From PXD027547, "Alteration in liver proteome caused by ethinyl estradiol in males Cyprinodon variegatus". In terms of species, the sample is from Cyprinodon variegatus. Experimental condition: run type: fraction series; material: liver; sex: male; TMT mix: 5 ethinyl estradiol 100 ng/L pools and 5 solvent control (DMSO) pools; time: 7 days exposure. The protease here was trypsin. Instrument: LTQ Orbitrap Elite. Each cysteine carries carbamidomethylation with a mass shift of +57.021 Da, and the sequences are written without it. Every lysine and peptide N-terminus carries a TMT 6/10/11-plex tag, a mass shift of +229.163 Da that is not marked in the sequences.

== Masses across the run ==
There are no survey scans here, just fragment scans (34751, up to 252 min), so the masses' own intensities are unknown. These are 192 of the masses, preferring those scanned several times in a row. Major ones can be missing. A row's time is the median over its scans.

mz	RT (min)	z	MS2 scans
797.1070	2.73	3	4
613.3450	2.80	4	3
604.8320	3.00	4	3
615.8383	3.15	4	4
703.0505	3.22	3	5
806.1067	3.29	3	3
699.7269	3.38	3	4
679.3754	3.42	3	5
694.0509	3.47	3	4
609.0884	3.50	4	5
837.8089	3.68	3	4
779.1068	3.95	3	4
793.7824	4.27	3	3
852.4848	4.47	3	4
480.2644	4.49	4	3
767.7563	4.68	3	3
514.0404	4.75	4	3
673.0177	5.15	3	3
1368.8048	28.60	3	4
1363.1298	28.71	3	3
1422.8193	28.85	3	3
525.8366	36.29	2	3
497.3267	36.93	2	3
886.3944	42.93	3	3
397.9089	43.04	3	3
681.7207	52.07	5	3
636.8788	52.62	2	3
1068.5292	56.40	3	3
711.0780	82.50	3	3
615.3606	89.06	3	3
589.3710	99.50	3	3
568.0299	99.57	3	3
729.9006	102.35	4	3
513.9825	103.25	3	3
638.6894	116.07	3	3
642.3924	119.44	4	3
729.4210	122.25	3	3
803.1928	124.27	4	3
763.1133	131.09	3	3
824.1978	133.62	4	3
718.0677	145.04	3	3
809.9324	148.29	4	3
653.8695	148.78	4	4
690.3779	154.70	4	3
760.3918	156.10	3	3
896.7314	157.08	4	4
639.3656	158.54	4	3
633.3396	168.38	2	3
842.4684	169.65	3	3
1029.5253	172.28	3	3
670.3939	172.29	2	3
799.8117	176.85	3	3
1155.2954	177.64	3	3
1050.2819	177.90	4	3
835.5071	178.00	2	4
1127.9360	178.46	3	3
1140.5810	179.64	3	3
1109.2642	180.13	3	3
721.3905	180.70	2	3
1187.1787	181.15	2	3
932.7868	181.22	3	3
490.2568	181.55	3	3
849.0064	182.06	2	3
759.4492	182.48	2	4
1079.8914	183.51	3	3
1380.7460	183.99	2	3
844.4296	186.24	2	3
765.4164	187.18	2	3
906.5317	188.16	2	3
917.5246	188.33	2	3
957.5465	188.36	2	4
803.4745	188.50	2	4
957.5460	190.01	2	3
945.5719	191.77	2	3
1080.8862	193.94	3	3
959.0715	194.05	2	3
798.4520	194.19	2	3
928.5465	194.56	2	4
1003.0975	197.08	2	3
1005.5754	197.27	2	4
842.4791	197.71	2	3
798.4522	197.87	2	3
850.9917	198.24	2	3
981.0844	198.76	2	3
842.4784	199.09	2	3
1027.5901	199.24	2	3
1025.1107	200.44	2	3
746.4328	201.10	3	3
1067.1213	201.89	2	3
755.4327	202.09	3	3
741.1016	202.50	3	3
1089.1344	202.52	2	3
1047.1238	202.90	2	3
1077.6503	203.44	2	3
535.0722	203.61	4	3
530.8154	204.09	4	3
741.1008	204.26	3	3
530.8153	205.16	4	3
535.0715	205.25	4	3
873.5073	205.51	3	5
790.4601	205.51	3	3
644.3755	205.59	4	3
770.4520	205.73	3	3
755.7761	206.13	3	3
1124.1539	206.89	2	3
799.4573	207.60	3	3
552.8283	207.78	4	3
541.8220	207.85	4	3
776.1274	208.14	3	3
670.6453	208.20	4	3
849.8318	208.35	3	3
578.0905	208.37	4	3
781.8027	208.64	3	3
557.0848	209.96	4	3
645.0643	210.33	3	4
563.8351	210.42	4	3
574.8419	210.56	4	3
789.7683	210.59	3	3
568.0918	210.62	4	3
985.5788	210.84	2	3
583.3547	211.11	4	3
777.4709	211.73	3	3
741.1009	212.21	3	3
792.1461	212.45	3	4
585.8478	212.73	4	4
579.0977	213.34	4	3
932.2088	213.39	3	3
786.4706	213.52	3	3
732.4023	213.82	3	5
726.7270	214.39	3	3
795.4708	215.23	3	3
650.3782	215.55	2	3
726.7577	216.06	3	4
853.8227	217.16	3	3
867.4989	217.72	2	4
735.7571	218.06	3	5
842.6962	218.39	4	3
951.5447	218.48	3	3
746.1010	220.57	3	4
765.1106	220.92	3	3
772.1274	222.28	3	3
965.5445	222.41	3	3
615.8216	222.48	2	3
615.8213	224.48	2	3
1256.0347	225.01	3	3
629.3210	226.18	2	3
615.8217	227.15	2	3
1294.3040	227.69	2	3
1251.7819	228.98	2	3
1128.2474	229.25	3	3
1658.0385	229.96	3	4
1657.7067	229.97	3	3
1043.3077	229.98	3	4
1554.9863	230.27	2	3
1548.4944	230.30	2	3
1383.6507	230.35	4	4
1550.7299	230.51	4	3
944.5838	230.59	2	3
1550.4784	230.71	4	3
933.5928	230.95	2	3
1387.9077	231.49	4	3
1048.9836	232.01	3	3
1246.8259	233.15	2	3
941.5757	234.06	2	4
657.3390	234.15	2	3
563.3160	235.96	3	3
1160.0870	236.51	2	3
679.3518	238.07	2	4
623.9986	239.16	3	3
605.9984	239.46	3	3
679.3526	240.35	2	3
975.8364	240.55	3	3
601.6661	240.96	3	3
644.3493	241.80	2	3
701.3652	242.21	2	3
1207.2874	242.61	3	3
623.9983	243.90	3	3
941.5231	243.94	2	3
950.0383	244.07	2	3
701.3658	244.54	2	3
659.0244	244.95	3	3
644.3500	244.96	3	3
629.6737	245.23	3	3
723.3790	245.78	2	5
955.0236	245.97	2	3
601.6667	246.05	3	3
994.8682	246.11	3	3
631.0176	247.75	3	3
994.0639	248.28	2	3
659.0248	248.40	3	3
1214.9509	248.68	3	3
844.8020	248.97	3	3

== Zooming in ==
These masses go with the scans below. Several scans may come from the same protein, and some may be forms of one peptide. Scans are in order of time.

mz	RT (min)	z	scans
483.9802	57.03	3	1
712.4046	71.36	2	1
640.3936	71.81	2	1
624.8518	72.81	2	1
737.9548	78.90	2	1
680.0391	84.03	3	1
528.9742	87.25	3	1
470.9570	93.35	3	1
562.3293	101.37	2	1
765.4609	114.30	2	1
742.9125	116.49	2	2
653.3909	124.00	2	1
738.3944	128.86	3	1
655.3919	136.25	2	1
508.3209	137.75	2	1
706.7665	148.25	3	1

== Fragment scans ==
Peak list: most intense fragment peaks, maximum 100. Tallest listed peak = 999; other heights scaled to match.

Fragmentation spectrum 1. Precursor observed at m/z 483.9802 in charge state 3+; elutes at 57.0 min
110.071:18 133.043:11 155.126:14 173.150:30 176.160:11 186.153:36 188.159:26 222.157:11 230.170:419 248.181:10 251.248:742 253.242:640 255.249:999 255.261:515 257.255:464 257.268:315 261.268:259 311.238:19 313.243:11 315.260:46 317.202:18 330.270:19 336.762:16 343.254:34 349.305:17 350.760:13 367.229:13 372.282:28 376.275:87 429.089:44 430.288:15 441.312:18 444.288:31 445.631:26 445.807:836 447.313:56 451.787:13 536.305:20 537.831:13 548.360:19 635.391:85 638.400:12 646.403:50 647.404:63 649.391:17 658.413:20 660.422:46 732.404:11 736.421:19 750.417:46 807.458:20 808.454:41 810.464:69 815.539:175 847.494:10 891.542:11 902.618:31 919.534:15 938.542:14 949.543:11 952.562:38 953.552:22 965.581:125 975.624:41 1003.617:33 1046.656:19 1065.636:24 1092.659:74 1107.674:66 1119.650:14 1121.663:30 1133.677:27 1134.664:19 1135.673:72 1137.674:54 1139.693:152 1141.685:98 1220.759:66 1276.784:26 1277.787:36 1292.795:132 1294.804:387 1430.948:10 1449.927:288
Peak assignments:
* 376.275 = y1+ +K
* 447.313 = y2+ +A
* 548.360 = y3+ +T
* 635.391 = y4+ +S
* 750.417 = y5+ +D
* 1107.674 = y6+ +K
* 343.254 = b1+ +I
* 350.760 = b2++ +K
* 815.539 = b3+ +D
* 451.787 = b4++ +S
* 1003.617 = b5+ +T
* 537.831 = b6++ +A
* 430.288 = y2-NH3+
* 732.404 = y5-H2O+
* 315.260 = a1+
* 975.624 = a5+
* 1449.927 = p+
* 230.170 = whole tag
Sequences that fit:
#1 IKDSTAK (90%)

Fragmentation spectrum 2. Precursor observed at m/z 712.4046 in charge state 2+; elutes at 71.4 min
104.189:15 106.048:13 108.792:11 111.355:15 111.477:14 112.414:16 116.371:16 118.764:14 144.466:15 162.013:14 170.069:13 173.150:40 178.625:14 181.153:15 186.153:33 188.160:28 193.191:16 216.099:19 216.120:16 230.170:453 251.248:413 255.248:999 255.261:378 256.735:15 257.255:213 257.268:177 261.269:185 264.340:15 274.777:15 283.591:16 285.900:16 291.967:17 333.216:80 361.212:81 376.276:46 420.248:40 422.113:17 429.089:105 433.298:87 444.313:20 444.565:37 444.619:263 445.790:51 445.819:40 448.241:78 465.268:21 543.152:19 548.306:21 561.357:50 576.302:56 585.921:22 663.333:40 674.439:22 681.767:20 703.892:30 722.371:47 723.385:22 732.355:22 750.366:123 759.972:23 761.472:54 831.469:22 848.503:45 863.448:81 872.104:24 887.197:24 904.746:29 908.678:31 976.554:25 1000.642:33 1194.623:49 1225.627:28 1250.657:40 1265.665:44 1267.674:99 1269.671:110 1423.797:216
Peak assignments:
* 376.276 = y1+ +K
* 433.298 = y2+ +G
* 561.357 = y3+ +Q
* 674.439 = y4+ +L
* 761.472 = y5+ +S
* 848.503 = y6+ +S
* 976.554 = y7+ +Q
* 361.212 = b1+ +M
* 448.241 = b2+ +S
* 576.302 = b3+ +Q
* 663.333 = b4+ +S
* 750.366 = b5+ +S
* 863.448 = b6+ +L
* 732.355 = b5-H2O+
* 333.216 = a1+
* 420.248 = a2+
* 548.306 = a3+
* 722.371 = a5+
* 703.892 = p-NH3++
* 1423.797 = p+
* 230.170 = whole tag
Sequences that fit:
#1 MSQSSLQGK (99%)

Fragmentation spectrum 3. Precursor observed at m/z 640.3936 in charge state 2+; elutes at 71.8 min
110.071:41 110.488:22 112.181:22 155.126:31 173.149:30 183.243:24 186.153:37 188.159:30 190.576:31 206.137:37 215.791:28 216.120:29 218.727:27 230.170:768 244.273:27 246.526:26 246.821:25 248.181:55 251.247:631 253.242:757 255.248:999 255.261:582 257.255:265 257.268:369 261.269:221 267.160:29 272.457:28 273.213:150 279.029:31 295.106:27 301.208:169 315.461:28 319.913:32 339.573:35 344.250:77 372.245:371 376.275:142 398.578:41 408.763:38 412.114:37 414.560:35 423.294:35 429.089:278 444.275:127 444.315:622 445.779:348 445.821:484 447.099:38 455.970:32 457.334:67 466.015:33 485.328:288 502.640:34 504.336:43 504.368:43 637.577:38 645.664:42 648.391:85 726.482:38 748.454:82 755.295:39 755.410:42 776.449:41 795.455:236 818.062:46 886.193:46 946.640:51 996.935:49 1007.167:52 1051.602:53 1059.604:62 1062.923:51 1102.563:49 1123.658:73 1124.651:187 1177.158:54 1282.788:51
Peak assignments:
* 376.275 = y1+ +K
* 504.336 = y2+ +Q
* 795.455 = y4+ +YQ
* 301.208 = b1+ +A
* 372.245 = b2+ +A
* 485.328 = b3+ +I
* 648.391 = b4+ +Y
* 776.449 = b5+ +Q
* 273.213 = a1+
* 344.250 = a2+
* 457.334 = a3+
* 748.454 = a5+
* 230.170 = whole tag
Sequences that fit:
#1 AAIYQQK (70%)
#2 none of these (30%)

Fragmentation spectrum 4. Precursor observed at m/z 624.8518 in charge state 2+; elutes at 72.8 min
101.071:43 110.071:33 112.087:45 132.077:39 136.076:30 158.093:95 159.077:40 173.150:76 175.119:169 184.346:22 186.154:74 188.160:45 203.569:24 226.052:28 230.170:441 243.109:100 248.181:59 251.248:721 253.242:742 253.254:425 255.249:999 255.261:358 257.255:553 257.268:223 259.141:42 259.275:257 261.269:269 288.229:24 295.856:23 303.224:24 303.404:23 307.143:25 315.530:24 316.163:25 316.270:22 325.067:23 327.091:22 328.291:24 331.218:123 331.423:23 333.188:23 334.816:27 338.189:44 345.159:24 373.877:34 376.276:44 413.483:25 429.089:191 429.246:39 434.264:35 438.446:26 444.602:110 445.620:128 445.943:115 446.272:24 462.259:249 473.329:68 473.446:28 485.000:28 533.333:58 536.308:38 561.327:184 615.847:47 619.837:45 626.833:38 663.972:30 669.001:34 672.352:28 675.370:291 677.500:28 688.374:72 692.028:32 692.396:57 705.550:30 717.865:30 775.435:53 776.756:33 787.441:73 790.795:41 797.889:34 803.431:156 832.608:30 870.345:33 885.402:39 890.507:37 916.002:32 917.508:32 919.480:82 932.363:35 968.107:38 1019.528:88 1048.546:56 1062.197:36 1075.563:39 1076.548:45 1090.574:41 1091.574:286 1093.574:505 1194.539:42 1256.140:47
Peak assignments:
* 175.119 = y1+ +R
* 333.188 = y3+ +GT
* 446.272 = y4+ +L
* 688.374 = y6+ +NQ
* 787.441 = y7+ +V
* 331.218 = b1+ +T
* 462.259 = b2+ +M
* 561.327 = b3+ +V
* 675.370 = b4+ +N
* 803.431 = b5+ +Q
* 158.093 = y1-NH3+
* 259.141 = y2-NH3+
* 316.163 = y3-NH3+
* 429.246 = y4-NH3+
* 303.224 = a1+
* 434.264 = a2+
* 533.333 = a3+
* 775.435 = a5+
* 615.847 = p-H2O++
* 101.071 = Q immonium
* 112.087 = R-NH3 immonium
* 230.170 = whole tag
Sequences that fit:
#1 TMVNQLGTR (99%)

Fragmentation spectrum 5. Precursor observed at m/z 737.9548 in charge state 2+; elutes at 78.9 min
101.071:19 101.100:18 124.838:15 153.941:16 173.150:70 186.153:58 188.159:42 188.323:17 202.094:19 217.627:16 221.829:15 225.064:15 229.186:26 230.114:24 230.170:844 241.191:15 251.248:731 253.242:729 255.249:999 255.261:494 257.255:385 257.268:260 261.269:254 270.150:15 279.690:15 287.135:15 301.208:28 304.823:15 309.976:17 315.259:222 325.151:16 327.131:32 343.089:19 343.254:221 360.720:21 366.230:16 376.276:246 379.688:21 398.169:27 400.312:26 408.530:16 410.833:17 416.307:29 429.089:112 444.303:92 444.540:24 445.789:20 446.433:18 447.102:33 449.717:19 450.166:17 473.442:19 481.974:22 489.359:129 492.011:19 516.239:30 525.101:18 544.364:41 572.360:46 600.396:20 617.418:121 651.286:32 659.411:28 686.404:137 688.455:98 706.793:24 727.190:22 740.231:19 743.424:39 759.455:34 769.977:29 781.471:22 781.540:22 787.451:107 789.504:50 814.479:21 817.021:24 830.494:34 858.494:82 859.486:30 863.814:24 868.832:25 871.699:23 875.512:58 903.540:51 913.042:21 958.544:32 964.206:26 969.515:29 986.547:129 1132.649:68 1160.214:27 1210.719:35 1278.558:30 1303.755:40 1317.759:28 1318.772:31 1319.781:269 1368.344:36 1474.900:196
Peak assignments:
* 376.276 = y1+ +K
* 489.359 = y2+ +I
* 617.418 = y3+ +Q
* 688.455 = y4+ +A
* 789.504 = y5+ +T
* 903.540 = y6+ +N
* 1132.649 = y8+ +TQ
* 343.254 = b1+ +I
* 444.303 = b2+ +T
* 572.360 = b3+ +Q
* 686.404 = b4+ +N
* 787.451 = b5+ +T
* 858.494 = b6+ +A
* 986.547 = b7+ +Q
* 600.396 = y3-NH3+
* 969.515 = b7-NH3+
* 315.259 = a1+
* 416.307 = a2+
* 544.364 = a3+
* 759.455 = a5+
* 830.494 = a6+
* 1474.900 = p+
* 287.135 = NTA internal
* 101.071 = Q immonium
* 230.170 = whole tag
Sequences that fit:
#1 ITQNTAQIK (99%)

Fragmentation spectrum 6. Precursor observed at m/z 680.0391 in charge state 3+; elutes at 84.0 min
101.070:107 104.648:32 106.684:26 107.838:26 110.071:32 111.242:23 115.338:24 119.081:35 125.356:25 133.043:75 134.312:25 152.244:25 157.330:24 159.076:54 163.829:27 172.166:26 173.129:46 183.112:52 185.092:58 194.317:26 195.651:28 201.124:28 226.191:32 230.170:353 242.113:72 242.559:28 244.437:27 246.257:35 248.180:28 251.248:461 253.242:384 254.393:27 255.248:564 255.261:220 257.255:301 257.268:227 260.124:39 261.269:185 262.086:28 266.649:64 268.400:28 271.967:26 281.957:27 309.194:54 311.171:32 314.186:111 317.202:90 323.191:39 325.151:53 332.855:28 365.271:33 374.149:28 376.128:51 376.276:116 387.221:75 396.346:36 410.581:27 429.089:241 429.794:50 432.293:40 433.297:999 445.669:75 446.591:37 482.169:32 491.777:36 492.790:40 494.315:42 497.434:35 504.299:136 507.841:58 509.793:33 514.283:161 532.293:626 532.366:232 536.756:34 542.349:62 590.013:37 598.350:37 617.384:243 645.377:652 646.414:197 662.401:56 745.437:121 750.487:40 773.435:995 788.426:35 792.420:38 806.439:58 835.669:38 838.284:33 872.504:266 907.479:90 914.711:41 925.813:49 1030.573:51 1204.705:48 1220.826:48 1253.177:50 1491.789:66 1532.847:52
Peak assignments:
* 376.276 = y1+ +K
* 433.297 = y2+ +G
* 532.366 = y3+ +V
* 646.414 = y4+ +N
* 806.439 = y5+ +C
* 907.479 = y6+ +T
* 317.202 = b1+ +S
* 532.293 = b3+ +QS
* 645.377 = b4+ +I
* 773.435 = b5+ +Q
* 872.504 = b6+ +V
* 1030.573 = b8+ +TG
* 788.426 = y13-H2O++
* 514.283 = b3-H2O+
* 504.299 = a3+
* 617.384 = a4+
* 745.437 = a5+
* 159.076 = TG internal
* 173.129 = SI-CO internal
* 183.112 = SI-H2O internal
* 201.124 = SI internal
* 242.113 = TGT-H2O internal
* 260.124 = TGT internal
* 262.086 = TC internal
* 374.149 = CNV internal
* 376.128 = TCN internal
* 101.070 = Q immonium
* 133.043 = C(cam) immonium
* 230.170 = whole tag
Sequences that fit:
#1 SQSIQVTGTTCNVGK (99%)

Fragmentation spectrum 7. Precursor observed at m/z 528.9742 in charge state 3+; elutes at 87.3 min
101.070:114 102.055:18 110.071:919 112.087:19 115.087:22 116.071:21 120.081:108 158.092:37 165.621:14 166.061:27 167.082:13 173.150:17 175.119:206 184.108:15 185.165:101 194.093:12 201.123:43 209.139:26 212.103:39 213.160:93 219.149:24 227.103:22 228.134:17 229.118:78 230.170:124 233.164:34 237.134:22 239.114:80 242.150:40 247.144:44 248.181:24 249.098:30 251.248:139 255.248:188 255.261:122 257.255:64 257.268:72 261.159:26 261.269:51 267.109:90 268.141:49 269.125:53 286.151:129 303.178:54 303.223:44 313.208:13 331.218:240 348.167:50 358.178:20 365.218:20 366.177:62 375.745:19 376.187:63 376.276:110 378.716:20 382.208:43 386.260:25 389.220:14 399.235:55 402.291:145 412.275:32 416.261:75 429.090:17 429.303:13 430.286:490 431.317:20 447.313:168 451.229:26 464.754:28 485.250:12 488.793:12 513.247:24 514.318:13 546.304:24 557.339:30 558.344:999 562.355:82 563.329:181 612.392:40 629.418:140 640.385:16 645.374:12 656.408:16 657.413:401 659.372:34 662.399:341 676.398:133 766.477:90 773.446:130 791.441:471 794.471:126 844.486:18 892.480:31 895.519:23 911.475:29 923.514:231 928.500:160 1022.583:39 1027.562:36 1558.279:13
Peak assignments:
* 175.119 = y1+ +R
* 303.178 = y2+ +Q
* 416.261 = y3+ +L
* 563.329 = y4+ +F
* 662.399 = y5+ +V
* 791.441 = y6+ +E
* 928.500 = y7+ +H
* 464.754 = y7++
* 1027.562 = y8+ +V
* 331.218 = b1+ +T
* 430.286 = b2+ +V
* 558.344 = b3+ +Q
* 657.413 = b4+ +V
* 794.471 = b5+ +H
* 923.514 = b6+ +E
* 1022.583 = b7+ +V
* 158.092 = y1-NH3+
* 286.151 = y2-NH3+
* 399.235 = y3-NH3+
* 546.304 = y4-NH3+
* 645.374 = y5-NH3+
* 911.475 = y7-NH3+
* 412.275 = b2-H2O+
* 640.385 = b4-NH3+
* 303.223 = a1+
* 402.291 = a2+
* 629.418 = a4+
* 766.477 = a5+
* 895.519 = a6+
* 201.123 = EV-CO internal
* 209.139 = VH-CO internal
* 219.149 = VF-CO internal
* 228.134 = VQ internal
* 229.118 = EV internal
* 233.164 = FL-CO internal
* 237.134 = VH internal
* 239.114 = HE-CO internal
* 242.150 = LQ internal
* 247.144 = VF internal
* 249.098 = HE-H2O internal
* 261.159 = FL internal
* 267.109 = HE internal
* 348.167 = VHE-H2O internal
* 358.178 = EVF-H2O internal
* 366.177 = VHE internal
* 376.187 = EVF internal
* 389.220 = FLQ internal
* 513.247 = HEVF internal
* 101.070 = Q immonium
* 102.055 = E immonium
* 110.071 = H immonium
* 112.087 = R-NH3 immonium
* 120.081 = F immonium
* 230.170 = whole tag
Sequences that fit:
#1 TVQVHEVFLQR (99%)

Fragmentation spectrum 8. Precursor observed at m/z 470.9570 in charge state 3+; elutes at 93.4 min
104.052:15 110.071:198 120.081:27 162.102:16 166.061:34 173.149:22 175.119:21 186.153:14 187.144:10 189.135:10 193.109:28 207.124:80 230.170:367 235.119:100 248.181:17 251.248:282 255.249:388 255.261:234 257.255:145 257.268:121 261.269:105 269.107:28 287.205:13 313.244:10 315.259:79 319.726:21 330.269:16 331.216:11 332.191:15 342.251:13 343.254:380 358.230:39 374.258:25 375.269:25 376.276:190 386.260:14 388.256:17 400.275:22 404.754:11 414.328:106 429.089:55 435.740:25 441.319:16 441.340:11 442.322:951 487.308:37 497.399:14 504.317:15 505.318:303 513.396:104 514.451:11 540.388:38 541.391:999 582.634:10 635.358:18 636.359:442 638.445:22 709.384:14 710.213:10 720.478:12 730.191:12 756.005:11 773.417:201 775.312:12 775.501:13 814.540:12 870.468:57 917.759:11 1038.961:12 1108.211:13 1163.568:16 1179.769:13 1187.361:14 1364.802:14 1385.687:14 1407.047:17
Peak assignments:
* 376.276 = y1+ +K
* 505.318 = y2+ +E
* 636.359 = y3+ +M
* 773.417 = y4+ +H
* 870.468 = y5+ +P
* 435.740 = y5++
* 343.254 = b1+ +L
* 442.322 = b2+ +V
* 541.391 = b3+ +V
* 638.445 = b4+ +P
* 775.501 = b5+ +H
* 388.256 = b5++
* 487.308 = y2-H2O+
* 315.259 = a1+
* 414.328 = a2+
* 513.396 = a3+
* 207.124 = PH-CO internal
* 235.119 = PH internal
* 269.107 = HM internal
* 104.052 = M immonium
* 110.071 = H immonium
* 230.170 = whole tag
Sequences that fit:
#1 LVVPHMEK (99%)

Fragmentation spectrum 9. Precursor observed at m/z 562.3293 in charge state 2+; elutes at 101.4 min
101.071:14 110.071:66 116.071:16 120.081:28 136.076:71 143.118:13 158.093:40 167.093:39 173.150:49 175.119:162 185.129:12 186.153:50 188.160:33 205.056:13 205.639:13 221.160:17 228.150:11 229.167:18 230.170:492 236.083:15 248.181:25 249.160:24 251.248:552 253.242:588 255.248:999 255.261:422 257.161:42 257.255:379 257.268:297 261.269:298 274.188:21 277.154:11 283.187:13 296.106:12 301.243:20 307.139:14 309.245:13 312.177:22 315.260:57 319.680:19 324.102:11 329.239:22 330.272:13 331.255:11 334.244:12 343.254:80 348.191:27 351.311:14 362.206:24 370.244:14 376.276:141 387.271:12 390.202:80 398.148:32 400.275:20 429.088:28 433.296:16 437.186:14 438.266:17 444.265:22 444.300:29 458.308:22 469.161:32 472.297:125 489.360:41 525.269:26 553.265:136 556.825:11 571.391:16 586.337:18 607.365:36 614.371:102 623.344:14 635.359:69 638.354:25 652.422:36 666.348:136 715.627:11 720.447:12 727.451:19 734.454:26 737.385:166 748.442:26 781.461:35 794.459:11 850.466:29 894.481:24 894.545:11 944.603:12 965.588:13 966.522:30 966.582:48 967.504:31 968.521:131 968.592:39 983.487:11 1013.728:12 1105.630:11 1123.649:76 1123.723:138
Peak assignments:
* 175.119 = y1+ +R
* 274.188 = y2+ +V
* 387.271 = y3+ +L
* 458.308 = y4+ +A
* 571.391 = y5+ +I
* 734.454 = y6+ +Y
* 390.202 = b1+ +C
* 553.265 = b2+ +Y
* 666.348 = b3+ +I
* 737.385 = b4+ +A
* 850.466 = b5+ +L
* 158.093 = y1-NH3+
* 257.161 = y2-NH3+
* 370.244 = y3-NH3+
* 362.206 = a1+
* 525.269 = a2+
* 638.354 = a3+
* 1123.649 = p+
* 136.076 = Y immonium
* 230.170 = whole tag
Sequences that fit:
#1 CYIALVR (90%)

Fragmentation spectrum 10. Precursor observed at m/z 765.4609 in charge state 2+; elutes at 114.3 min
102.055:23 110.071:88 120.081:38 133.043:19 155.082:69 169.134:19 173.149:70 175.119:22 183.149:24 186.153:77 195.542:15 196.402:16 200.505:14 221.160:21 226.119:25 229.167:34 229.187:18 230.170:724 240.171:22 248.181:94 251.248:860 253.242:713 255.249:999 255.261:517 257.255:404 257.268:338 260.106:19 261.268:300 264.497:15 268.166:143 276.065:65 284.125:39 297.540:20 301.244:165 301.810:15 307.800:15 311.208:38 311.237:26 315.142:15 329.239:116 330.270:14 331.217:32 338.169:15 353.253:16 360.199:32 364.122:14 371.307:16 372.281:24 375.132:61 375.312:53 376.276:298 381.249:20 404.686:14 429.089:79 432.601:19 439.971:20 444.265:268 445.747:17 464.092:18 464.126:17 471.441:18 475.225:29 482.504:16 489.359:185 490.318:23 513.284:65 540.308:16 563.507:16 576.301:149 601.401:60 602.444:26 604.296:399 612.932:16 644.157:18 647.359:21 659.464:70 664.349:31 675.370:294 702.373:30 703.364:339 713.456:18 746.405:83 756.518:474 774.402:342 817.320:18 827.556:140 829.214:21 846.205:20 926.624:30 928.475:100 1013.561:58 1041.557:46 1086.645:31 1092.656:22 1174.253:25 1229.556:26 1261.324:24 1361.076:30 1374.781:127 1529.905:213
Peak assignments:
* 376.276 = y1+ +K
* 489.359 = y2+ +I
* 602.444 = y3+ +I
* 659.464 = y4+ +G
* 756.518 = y5+ +P
* 827.556 = y6+ +A
* 926.624 = y7+ +V
* 1086.645 = y8+ +C
* 329.239 = b1+ +V
* 444.265 = b2+ +N[Deamidated]
* 604.296 = b3+ +C
* 703.364 = b4+ +V
* 774.402 = b5+ +A
* 928.475 = b7+ +PG
* 1041.557 = b8+ +I
* 301.244 = a1+
* 576.301 = a3+
* 675.370 = a4+
* 746.405 = a5+
* 1013.561 = a8+
* 1529.905 = p+
* 226.119 = APG internal
* 268.166 = VAP internal
* 375.132 = N[Deamidated]CV internal
* 381.249 = PGII internal
* 133.043 = C(cam) immonium
* 230.170 = whole tag
Sequences that fit:
#1 VN[Deamidated]CVAPGIIK (99%)

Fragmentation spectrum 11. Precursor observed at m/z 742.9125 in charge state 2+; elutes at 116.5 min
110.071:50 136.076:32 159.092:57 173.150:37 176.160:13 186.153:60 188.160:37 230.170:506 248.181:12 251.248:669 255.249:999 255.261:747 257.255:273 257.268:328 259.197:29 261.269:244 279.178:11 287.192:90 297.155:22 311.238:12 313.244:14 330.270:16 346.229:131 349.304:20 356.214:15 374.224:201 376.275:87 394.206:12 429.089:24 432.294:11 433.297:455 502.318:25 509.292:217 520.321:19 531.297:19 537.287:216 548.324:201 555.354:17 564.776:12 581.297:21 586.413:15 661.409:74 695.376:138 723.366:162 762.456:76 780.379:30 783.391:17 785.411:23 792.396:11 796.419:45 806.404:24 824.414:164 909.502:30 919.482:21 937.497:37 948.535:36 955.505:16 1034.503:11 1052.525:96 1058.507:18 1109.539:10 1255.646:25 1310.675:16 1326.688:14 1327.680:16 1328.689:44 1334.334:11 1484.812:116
Peak assignments:
* 376.275 = y1+ +K
* 433.297 = y2+ +G
* 548.324 = y3+ +N[Deamidated]
* 661.409 = y4+ +L
* 762.456 = y5+ +T
* 948.535 = y6+ +W
* 287.192 = b1+ +G
* 374.224 = b2+ +S
* 537.287 = b3+ +Y
* 723.366 = b4+ +W
* 824.414 = b5+ +T
* 937.497 = b6+ +L
* 1052.525 = b7+ +N[Deamidated]
* 1109.539 = b8+ +G
* 531.297 = y3-NH3+
* 356.214 = b2-H2O+
* 806.404 = b5-H2O+
* 919.482 = b6-H2O+
* 259.197 = a1+
* 346.229 = a2+
* 509.292 = a3+
* 695.376 = a4+
* 796.419 = a5+
* 909.502 = a6+
* 1484.812 = p+
* 136.076 = Y immonium
* 159.092 = W immonium
* 230.170 = whole tag
Sequences that fit:
#1 GSYWTLN[Deamidated]GK (99%)

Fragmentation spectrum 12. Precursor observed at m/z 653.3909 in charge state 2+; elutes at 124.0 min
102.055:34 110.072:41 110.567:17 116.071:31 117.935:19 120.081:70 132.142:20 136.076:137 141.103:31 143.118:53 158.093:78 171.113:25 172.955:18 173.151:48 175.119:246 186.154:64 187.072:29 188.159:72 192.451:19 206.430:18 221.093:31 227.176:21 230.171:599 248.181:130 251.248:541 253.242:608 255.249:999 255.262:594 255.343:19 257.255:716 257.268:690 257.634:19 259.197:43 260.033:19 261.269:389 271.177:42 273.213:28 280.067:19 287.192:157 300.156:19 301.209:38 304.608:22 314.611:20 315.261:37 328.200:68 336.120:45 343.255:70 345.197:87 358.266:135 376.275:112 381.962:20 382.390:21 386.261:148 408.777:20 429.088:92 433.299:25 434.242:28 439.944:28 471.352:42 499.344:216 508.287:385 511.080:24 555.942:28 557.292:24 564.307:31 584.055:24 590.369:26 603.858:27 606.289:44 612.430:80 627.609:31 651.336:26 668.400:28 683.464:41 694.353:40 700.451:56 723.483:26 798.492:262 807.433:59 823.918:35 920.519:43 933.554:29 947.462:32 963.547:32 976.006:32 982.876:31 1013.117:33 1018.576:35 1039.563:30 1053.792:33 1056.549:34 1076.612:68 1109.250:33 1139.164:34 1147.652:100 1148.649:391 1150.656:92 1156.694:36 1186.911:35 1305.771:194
Peak assignments:
* 175.119 = y1+ +R
* 508.287 = y4+ +YGL
* 694.353 = y6+ +AD
* 807.433 = y7+ +L
* 920.519 = y8+ +I
* 287.192 = b1+ +G
* 386.261 = b2+ +V
* 499.344 = b3+ +I
* 612.430 = b4+ +L
* 683.464 = b5+ +A
* 798.492 = b6+ +D
* 1018.576 = b8+ +YG
* 158.093 = y1-NH3+
* 271.177 = y2-NH3+
* 328.200 = y3-NH3+
* 606.289 = y5-NH3+
* 259.197 = a1+
* 358.266 = a2+
* 471.352 = a3+
* 1305.771 = p+
* 300.156 = LAD internal
* 336.120 = DYG internal
* 136.076 = Y immonium
* 230.171 = whole tag
Sequences that fit:
#1 GVILADYGLR (99%)

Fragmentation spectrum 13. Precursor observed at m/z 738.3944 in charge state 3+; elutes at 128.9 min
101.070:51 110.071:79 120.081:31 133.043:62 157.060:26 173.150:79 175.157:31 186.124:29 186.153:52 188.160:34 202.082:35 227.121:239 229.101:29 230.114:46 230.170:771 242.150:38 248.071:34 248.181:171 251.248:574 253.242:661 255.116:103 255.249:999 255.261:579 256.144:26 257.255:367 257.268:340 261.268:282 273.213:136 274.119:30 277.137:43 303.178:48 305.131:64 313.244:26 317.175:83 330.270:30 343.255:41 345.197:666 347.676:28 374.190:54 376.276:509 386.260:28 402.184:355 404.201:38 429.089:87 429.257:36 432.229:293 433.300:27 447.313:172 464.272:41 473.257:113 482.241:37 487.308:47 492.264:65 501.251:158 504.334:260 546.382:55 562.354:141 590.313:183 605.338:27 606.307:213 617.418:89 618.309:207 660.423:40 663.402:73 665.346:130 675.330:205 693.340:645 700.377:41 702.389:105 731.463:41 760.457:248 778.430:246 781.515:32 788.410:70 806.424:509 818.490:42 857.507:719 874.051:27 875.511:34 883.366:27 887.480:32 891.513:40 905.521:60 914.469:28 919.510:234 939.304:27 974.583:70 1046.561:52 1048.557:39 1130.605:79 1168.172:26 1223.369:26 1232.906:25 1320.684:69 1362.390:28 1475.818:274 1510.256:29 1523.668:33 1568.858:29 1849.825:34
Peak assignments:
* 376.276 = y1+ +K
* 504.334 = y2+ +Q
* 617.418 = y3+ +I
* 731.463 = y4+ +N
* 818.490 = y5+ +S
* 905.521 = y6+ +S
* 345.197 = b1+ +D
* 492.264 = b2+ +F
* 606.307 = b3+ +N
* 693.340 = b4+ +S
* 806.424 = b5+ +L
* 919.510 = b6+ +I
* 487.308 = y2-NH3+
* 675.330 = b4-H2O+
* 788.410 = b5-H2O+
* 1130.605 = b8-H2O+
* 464.272 = a2+
* 665.346 = a4+
* 778.430 = a5+
* 891.513 = a6+
* 101.070 = Q immonium
* 120.081 = F immonium
* 133.043 = C(cam) immonium
* 230.170 = whole tag
Sequences that fit:
#1 DFNSLIQTCSSNIQK (99%)

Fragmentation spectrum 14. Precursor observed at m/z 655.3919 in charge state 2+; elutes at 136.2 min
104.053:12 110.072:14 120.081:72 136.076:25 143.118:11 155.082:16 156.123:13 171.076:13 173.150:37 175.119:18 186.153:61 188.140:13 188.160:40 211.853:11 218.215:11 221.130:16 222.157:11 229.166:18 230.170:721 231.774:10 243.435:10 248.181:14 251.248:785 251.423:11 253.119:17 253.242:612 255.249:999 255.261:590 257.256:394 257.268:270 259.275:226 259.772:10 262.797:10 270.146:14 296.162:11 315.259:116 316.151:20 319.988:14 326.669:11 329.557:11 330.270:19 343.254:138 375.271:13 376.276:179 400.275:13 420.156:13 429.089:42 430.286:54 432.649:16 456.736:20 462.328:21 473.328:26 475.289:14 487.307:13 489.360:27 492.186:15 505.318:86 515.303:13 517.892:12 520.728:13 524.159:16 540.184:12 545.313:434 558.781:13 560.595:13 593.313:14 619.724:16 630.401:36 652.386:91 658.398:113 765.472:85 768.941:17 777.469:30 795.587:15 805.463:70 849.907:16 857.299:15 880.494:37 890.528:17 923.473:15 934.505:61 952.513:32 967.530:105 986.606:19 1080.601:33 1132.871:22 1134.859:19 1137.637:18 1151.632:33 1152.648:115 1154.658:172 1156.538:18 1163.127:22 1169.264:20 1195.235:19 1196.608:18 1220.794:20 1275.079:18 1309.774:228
Peak assignments:
* 376.276 = y1+ +K
* 505.318 = y2+ +E
* 652.386 = y3+ +F
* 765.472 = y4+ +L
* 880.494 = y5+ +D
* 967.530 = y6+ +S
* 343.254 = b1+ +L
* 430.286 = b2+ +S
* 545.313 = b3+ +D
* 658.398 = b4+ +L
* 805.463 = b5+ +F
* 934.505 = b6+ +E
* 487.307 = y2-H2O+
* 315.259 = a1+
* 630.401 = a4+
* 777.469 = a5+
* 1309.774 = p+
* 316.151 = SDL internal
* 120.081 = F immonium
* 230.170 = whole tag
Sequences that fit:
#1 LSDLFEK (99%)

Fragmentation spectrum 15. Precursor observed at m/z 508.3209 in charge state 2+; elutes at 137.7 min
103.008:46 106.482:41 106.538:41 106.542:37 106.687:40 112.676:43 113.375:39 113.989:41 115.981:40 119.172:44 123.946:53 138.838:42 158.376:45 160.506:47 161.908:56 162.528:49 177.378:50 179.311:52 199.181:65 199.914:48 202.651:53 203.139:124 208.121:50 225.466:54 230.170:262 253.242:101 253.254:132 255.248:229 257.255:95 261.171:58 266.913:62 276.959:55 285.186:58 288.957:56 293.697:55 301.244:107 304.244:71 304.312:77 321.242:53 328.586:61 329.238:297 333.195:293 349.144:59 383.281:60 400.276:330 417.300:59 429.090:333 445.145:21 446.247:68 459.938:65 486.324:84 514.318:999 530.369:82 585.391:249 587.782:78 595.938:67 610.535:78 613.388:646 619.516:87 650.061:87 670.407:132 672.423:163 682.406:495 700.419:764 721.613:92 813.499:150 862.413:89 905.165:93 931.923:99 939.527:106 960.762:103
Peak assignments:
* 203.139 = y2+ +LA
* 329.238 = b1+ +V
* 400.276 = b2+ +A
* 514.318 = b3+ +N
* 613.388 = b4+ +V
* 700.419 = b5+ +S
* 813.499 = b6+ +L
* 682.406 = b5-H2O+
* 301.244 = a1+
* 486.324 = a3+
* 585.391 = a4+
* 672.423 = a5+
* 230.170 = whole tag
Sequences that fit:
#1 VANVSLLA (98%)

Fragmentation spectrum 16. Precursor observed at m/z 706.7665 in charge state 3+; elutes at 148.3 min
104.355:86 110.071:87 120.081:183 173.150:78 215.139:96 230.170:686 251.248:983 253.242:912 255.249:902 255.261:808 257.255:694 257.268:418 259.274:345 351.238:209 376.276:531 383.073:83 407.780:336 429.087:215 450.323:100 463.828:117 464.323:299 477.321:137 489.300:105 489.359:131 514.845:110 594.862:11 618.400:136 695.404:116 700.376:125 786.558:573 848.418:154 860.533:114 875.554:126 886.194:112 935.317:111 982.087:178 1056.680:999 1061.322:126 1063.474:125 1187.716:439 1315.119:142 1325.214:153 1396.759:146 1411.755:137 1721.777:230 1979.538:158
Peak assignments:
* 376.276 = y1+ +K
* 489.359 = y2+ +I
* 618.400 = y3+ +E
* 860.533 = y5+ +EL
* 351.238 = b2++ +KN
* 407.780 = b3++ +L
* 464.323 = b4++ +I
* 1056.680 = b5+ +E
* 1187.716 = b6+ +M
* 786.558 = a3+
* 230.170 = whole tag
Sequences that fit:
#1 KNLIEMAELEIK (99%)

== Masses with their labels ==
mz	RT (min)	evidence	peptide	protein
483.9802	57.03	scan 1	IKDSTAK	Sorting nexin (A0A3Q2CCK5)
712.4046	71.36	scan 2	MSQSSLQGK	Dehydrogenase/reductase (SDR family) member 4 (A0A3Q2DZ99)
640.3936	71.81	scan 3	AAIYQQK (uncertain)	Syntaxin-12 (A0A3Q2D9J0), if the peptide is right
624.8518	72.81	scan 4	TMVNQLGTR	Syntaxin-12 (A0A3Q2D9J0)
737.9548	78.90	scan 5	ITQNTAQIK	Syntaxin-12 (A0A3Q2D9J0)
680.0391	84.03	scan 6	SQSIQVTGTTCNVGK	Dehydrogenase/reductase (SDR family) member 4 (A0A3Q2DZ99)
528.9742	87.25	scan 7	TVQVHEVFLQR	Sorting nexin (A0A3Q2CCK5)
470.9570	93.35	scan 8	LVVPHMEK	Dehydrogenase/reductase (SDR family) member 4 (A0A3Q2DZ99)
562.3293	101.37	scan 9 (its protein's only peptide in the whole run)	CYIALVR	Annexin (A0A3Q2CQ09) (rests on one peptide)
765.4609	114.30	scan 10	VN[Deamidated]CVAPGIIK	Dehydrogenase/reductase (SDR family) member 4 (A0A3Q2DZ99)
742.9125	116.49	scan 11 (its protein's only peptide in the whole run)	GSYWTLN[Deamidated]GK	Basigin (A0A3Q2FJP5) (rests on one peptide)
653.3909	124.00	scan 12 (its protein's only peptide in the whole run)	GVILADYGLR	Cytochrome P450 2F2-like (A0A3Q2E4Q8) (rests on one peptide)
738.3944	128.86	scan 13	DFNSLIQTCSSNIQK	Syntaxin-12 (A0A3Q2D9J0)
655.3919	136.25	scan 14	LSDLFEK	Sorting nexin (A0A3Q2CCK5)
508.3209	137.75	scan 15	VANVSLLA	Small ribosomal subunit protein uS12 (A0A3Q2CC97)
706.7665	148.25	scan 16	KNLIEMAELEIK	Sorting nexin (A0A3Q2CCK5)

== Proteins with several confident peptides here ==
- Scans 1, 7, 14 and 16: 4 peptides of Sorting nexin (A0A3Q2CCK5). These scans cover residues 133-143, 217-223, 263-269 and 368-379 of its 398 residues.
- Scans 2, 6, 8 and 10: 4 peptides of Dehydrogenase/reductase (SDR family) member 4 (A0A3Q2DZ99). These scans cover residues 25-33, 78-92, 151-158 and 207-216 of its 278 residues.
- Scans 4, 5 and 13: 3 peptides of Syntaxin-12 (A0A3Q2D9J0). These scans cover residues 14-46 of its 259 residues. Scan 3 may belong here too.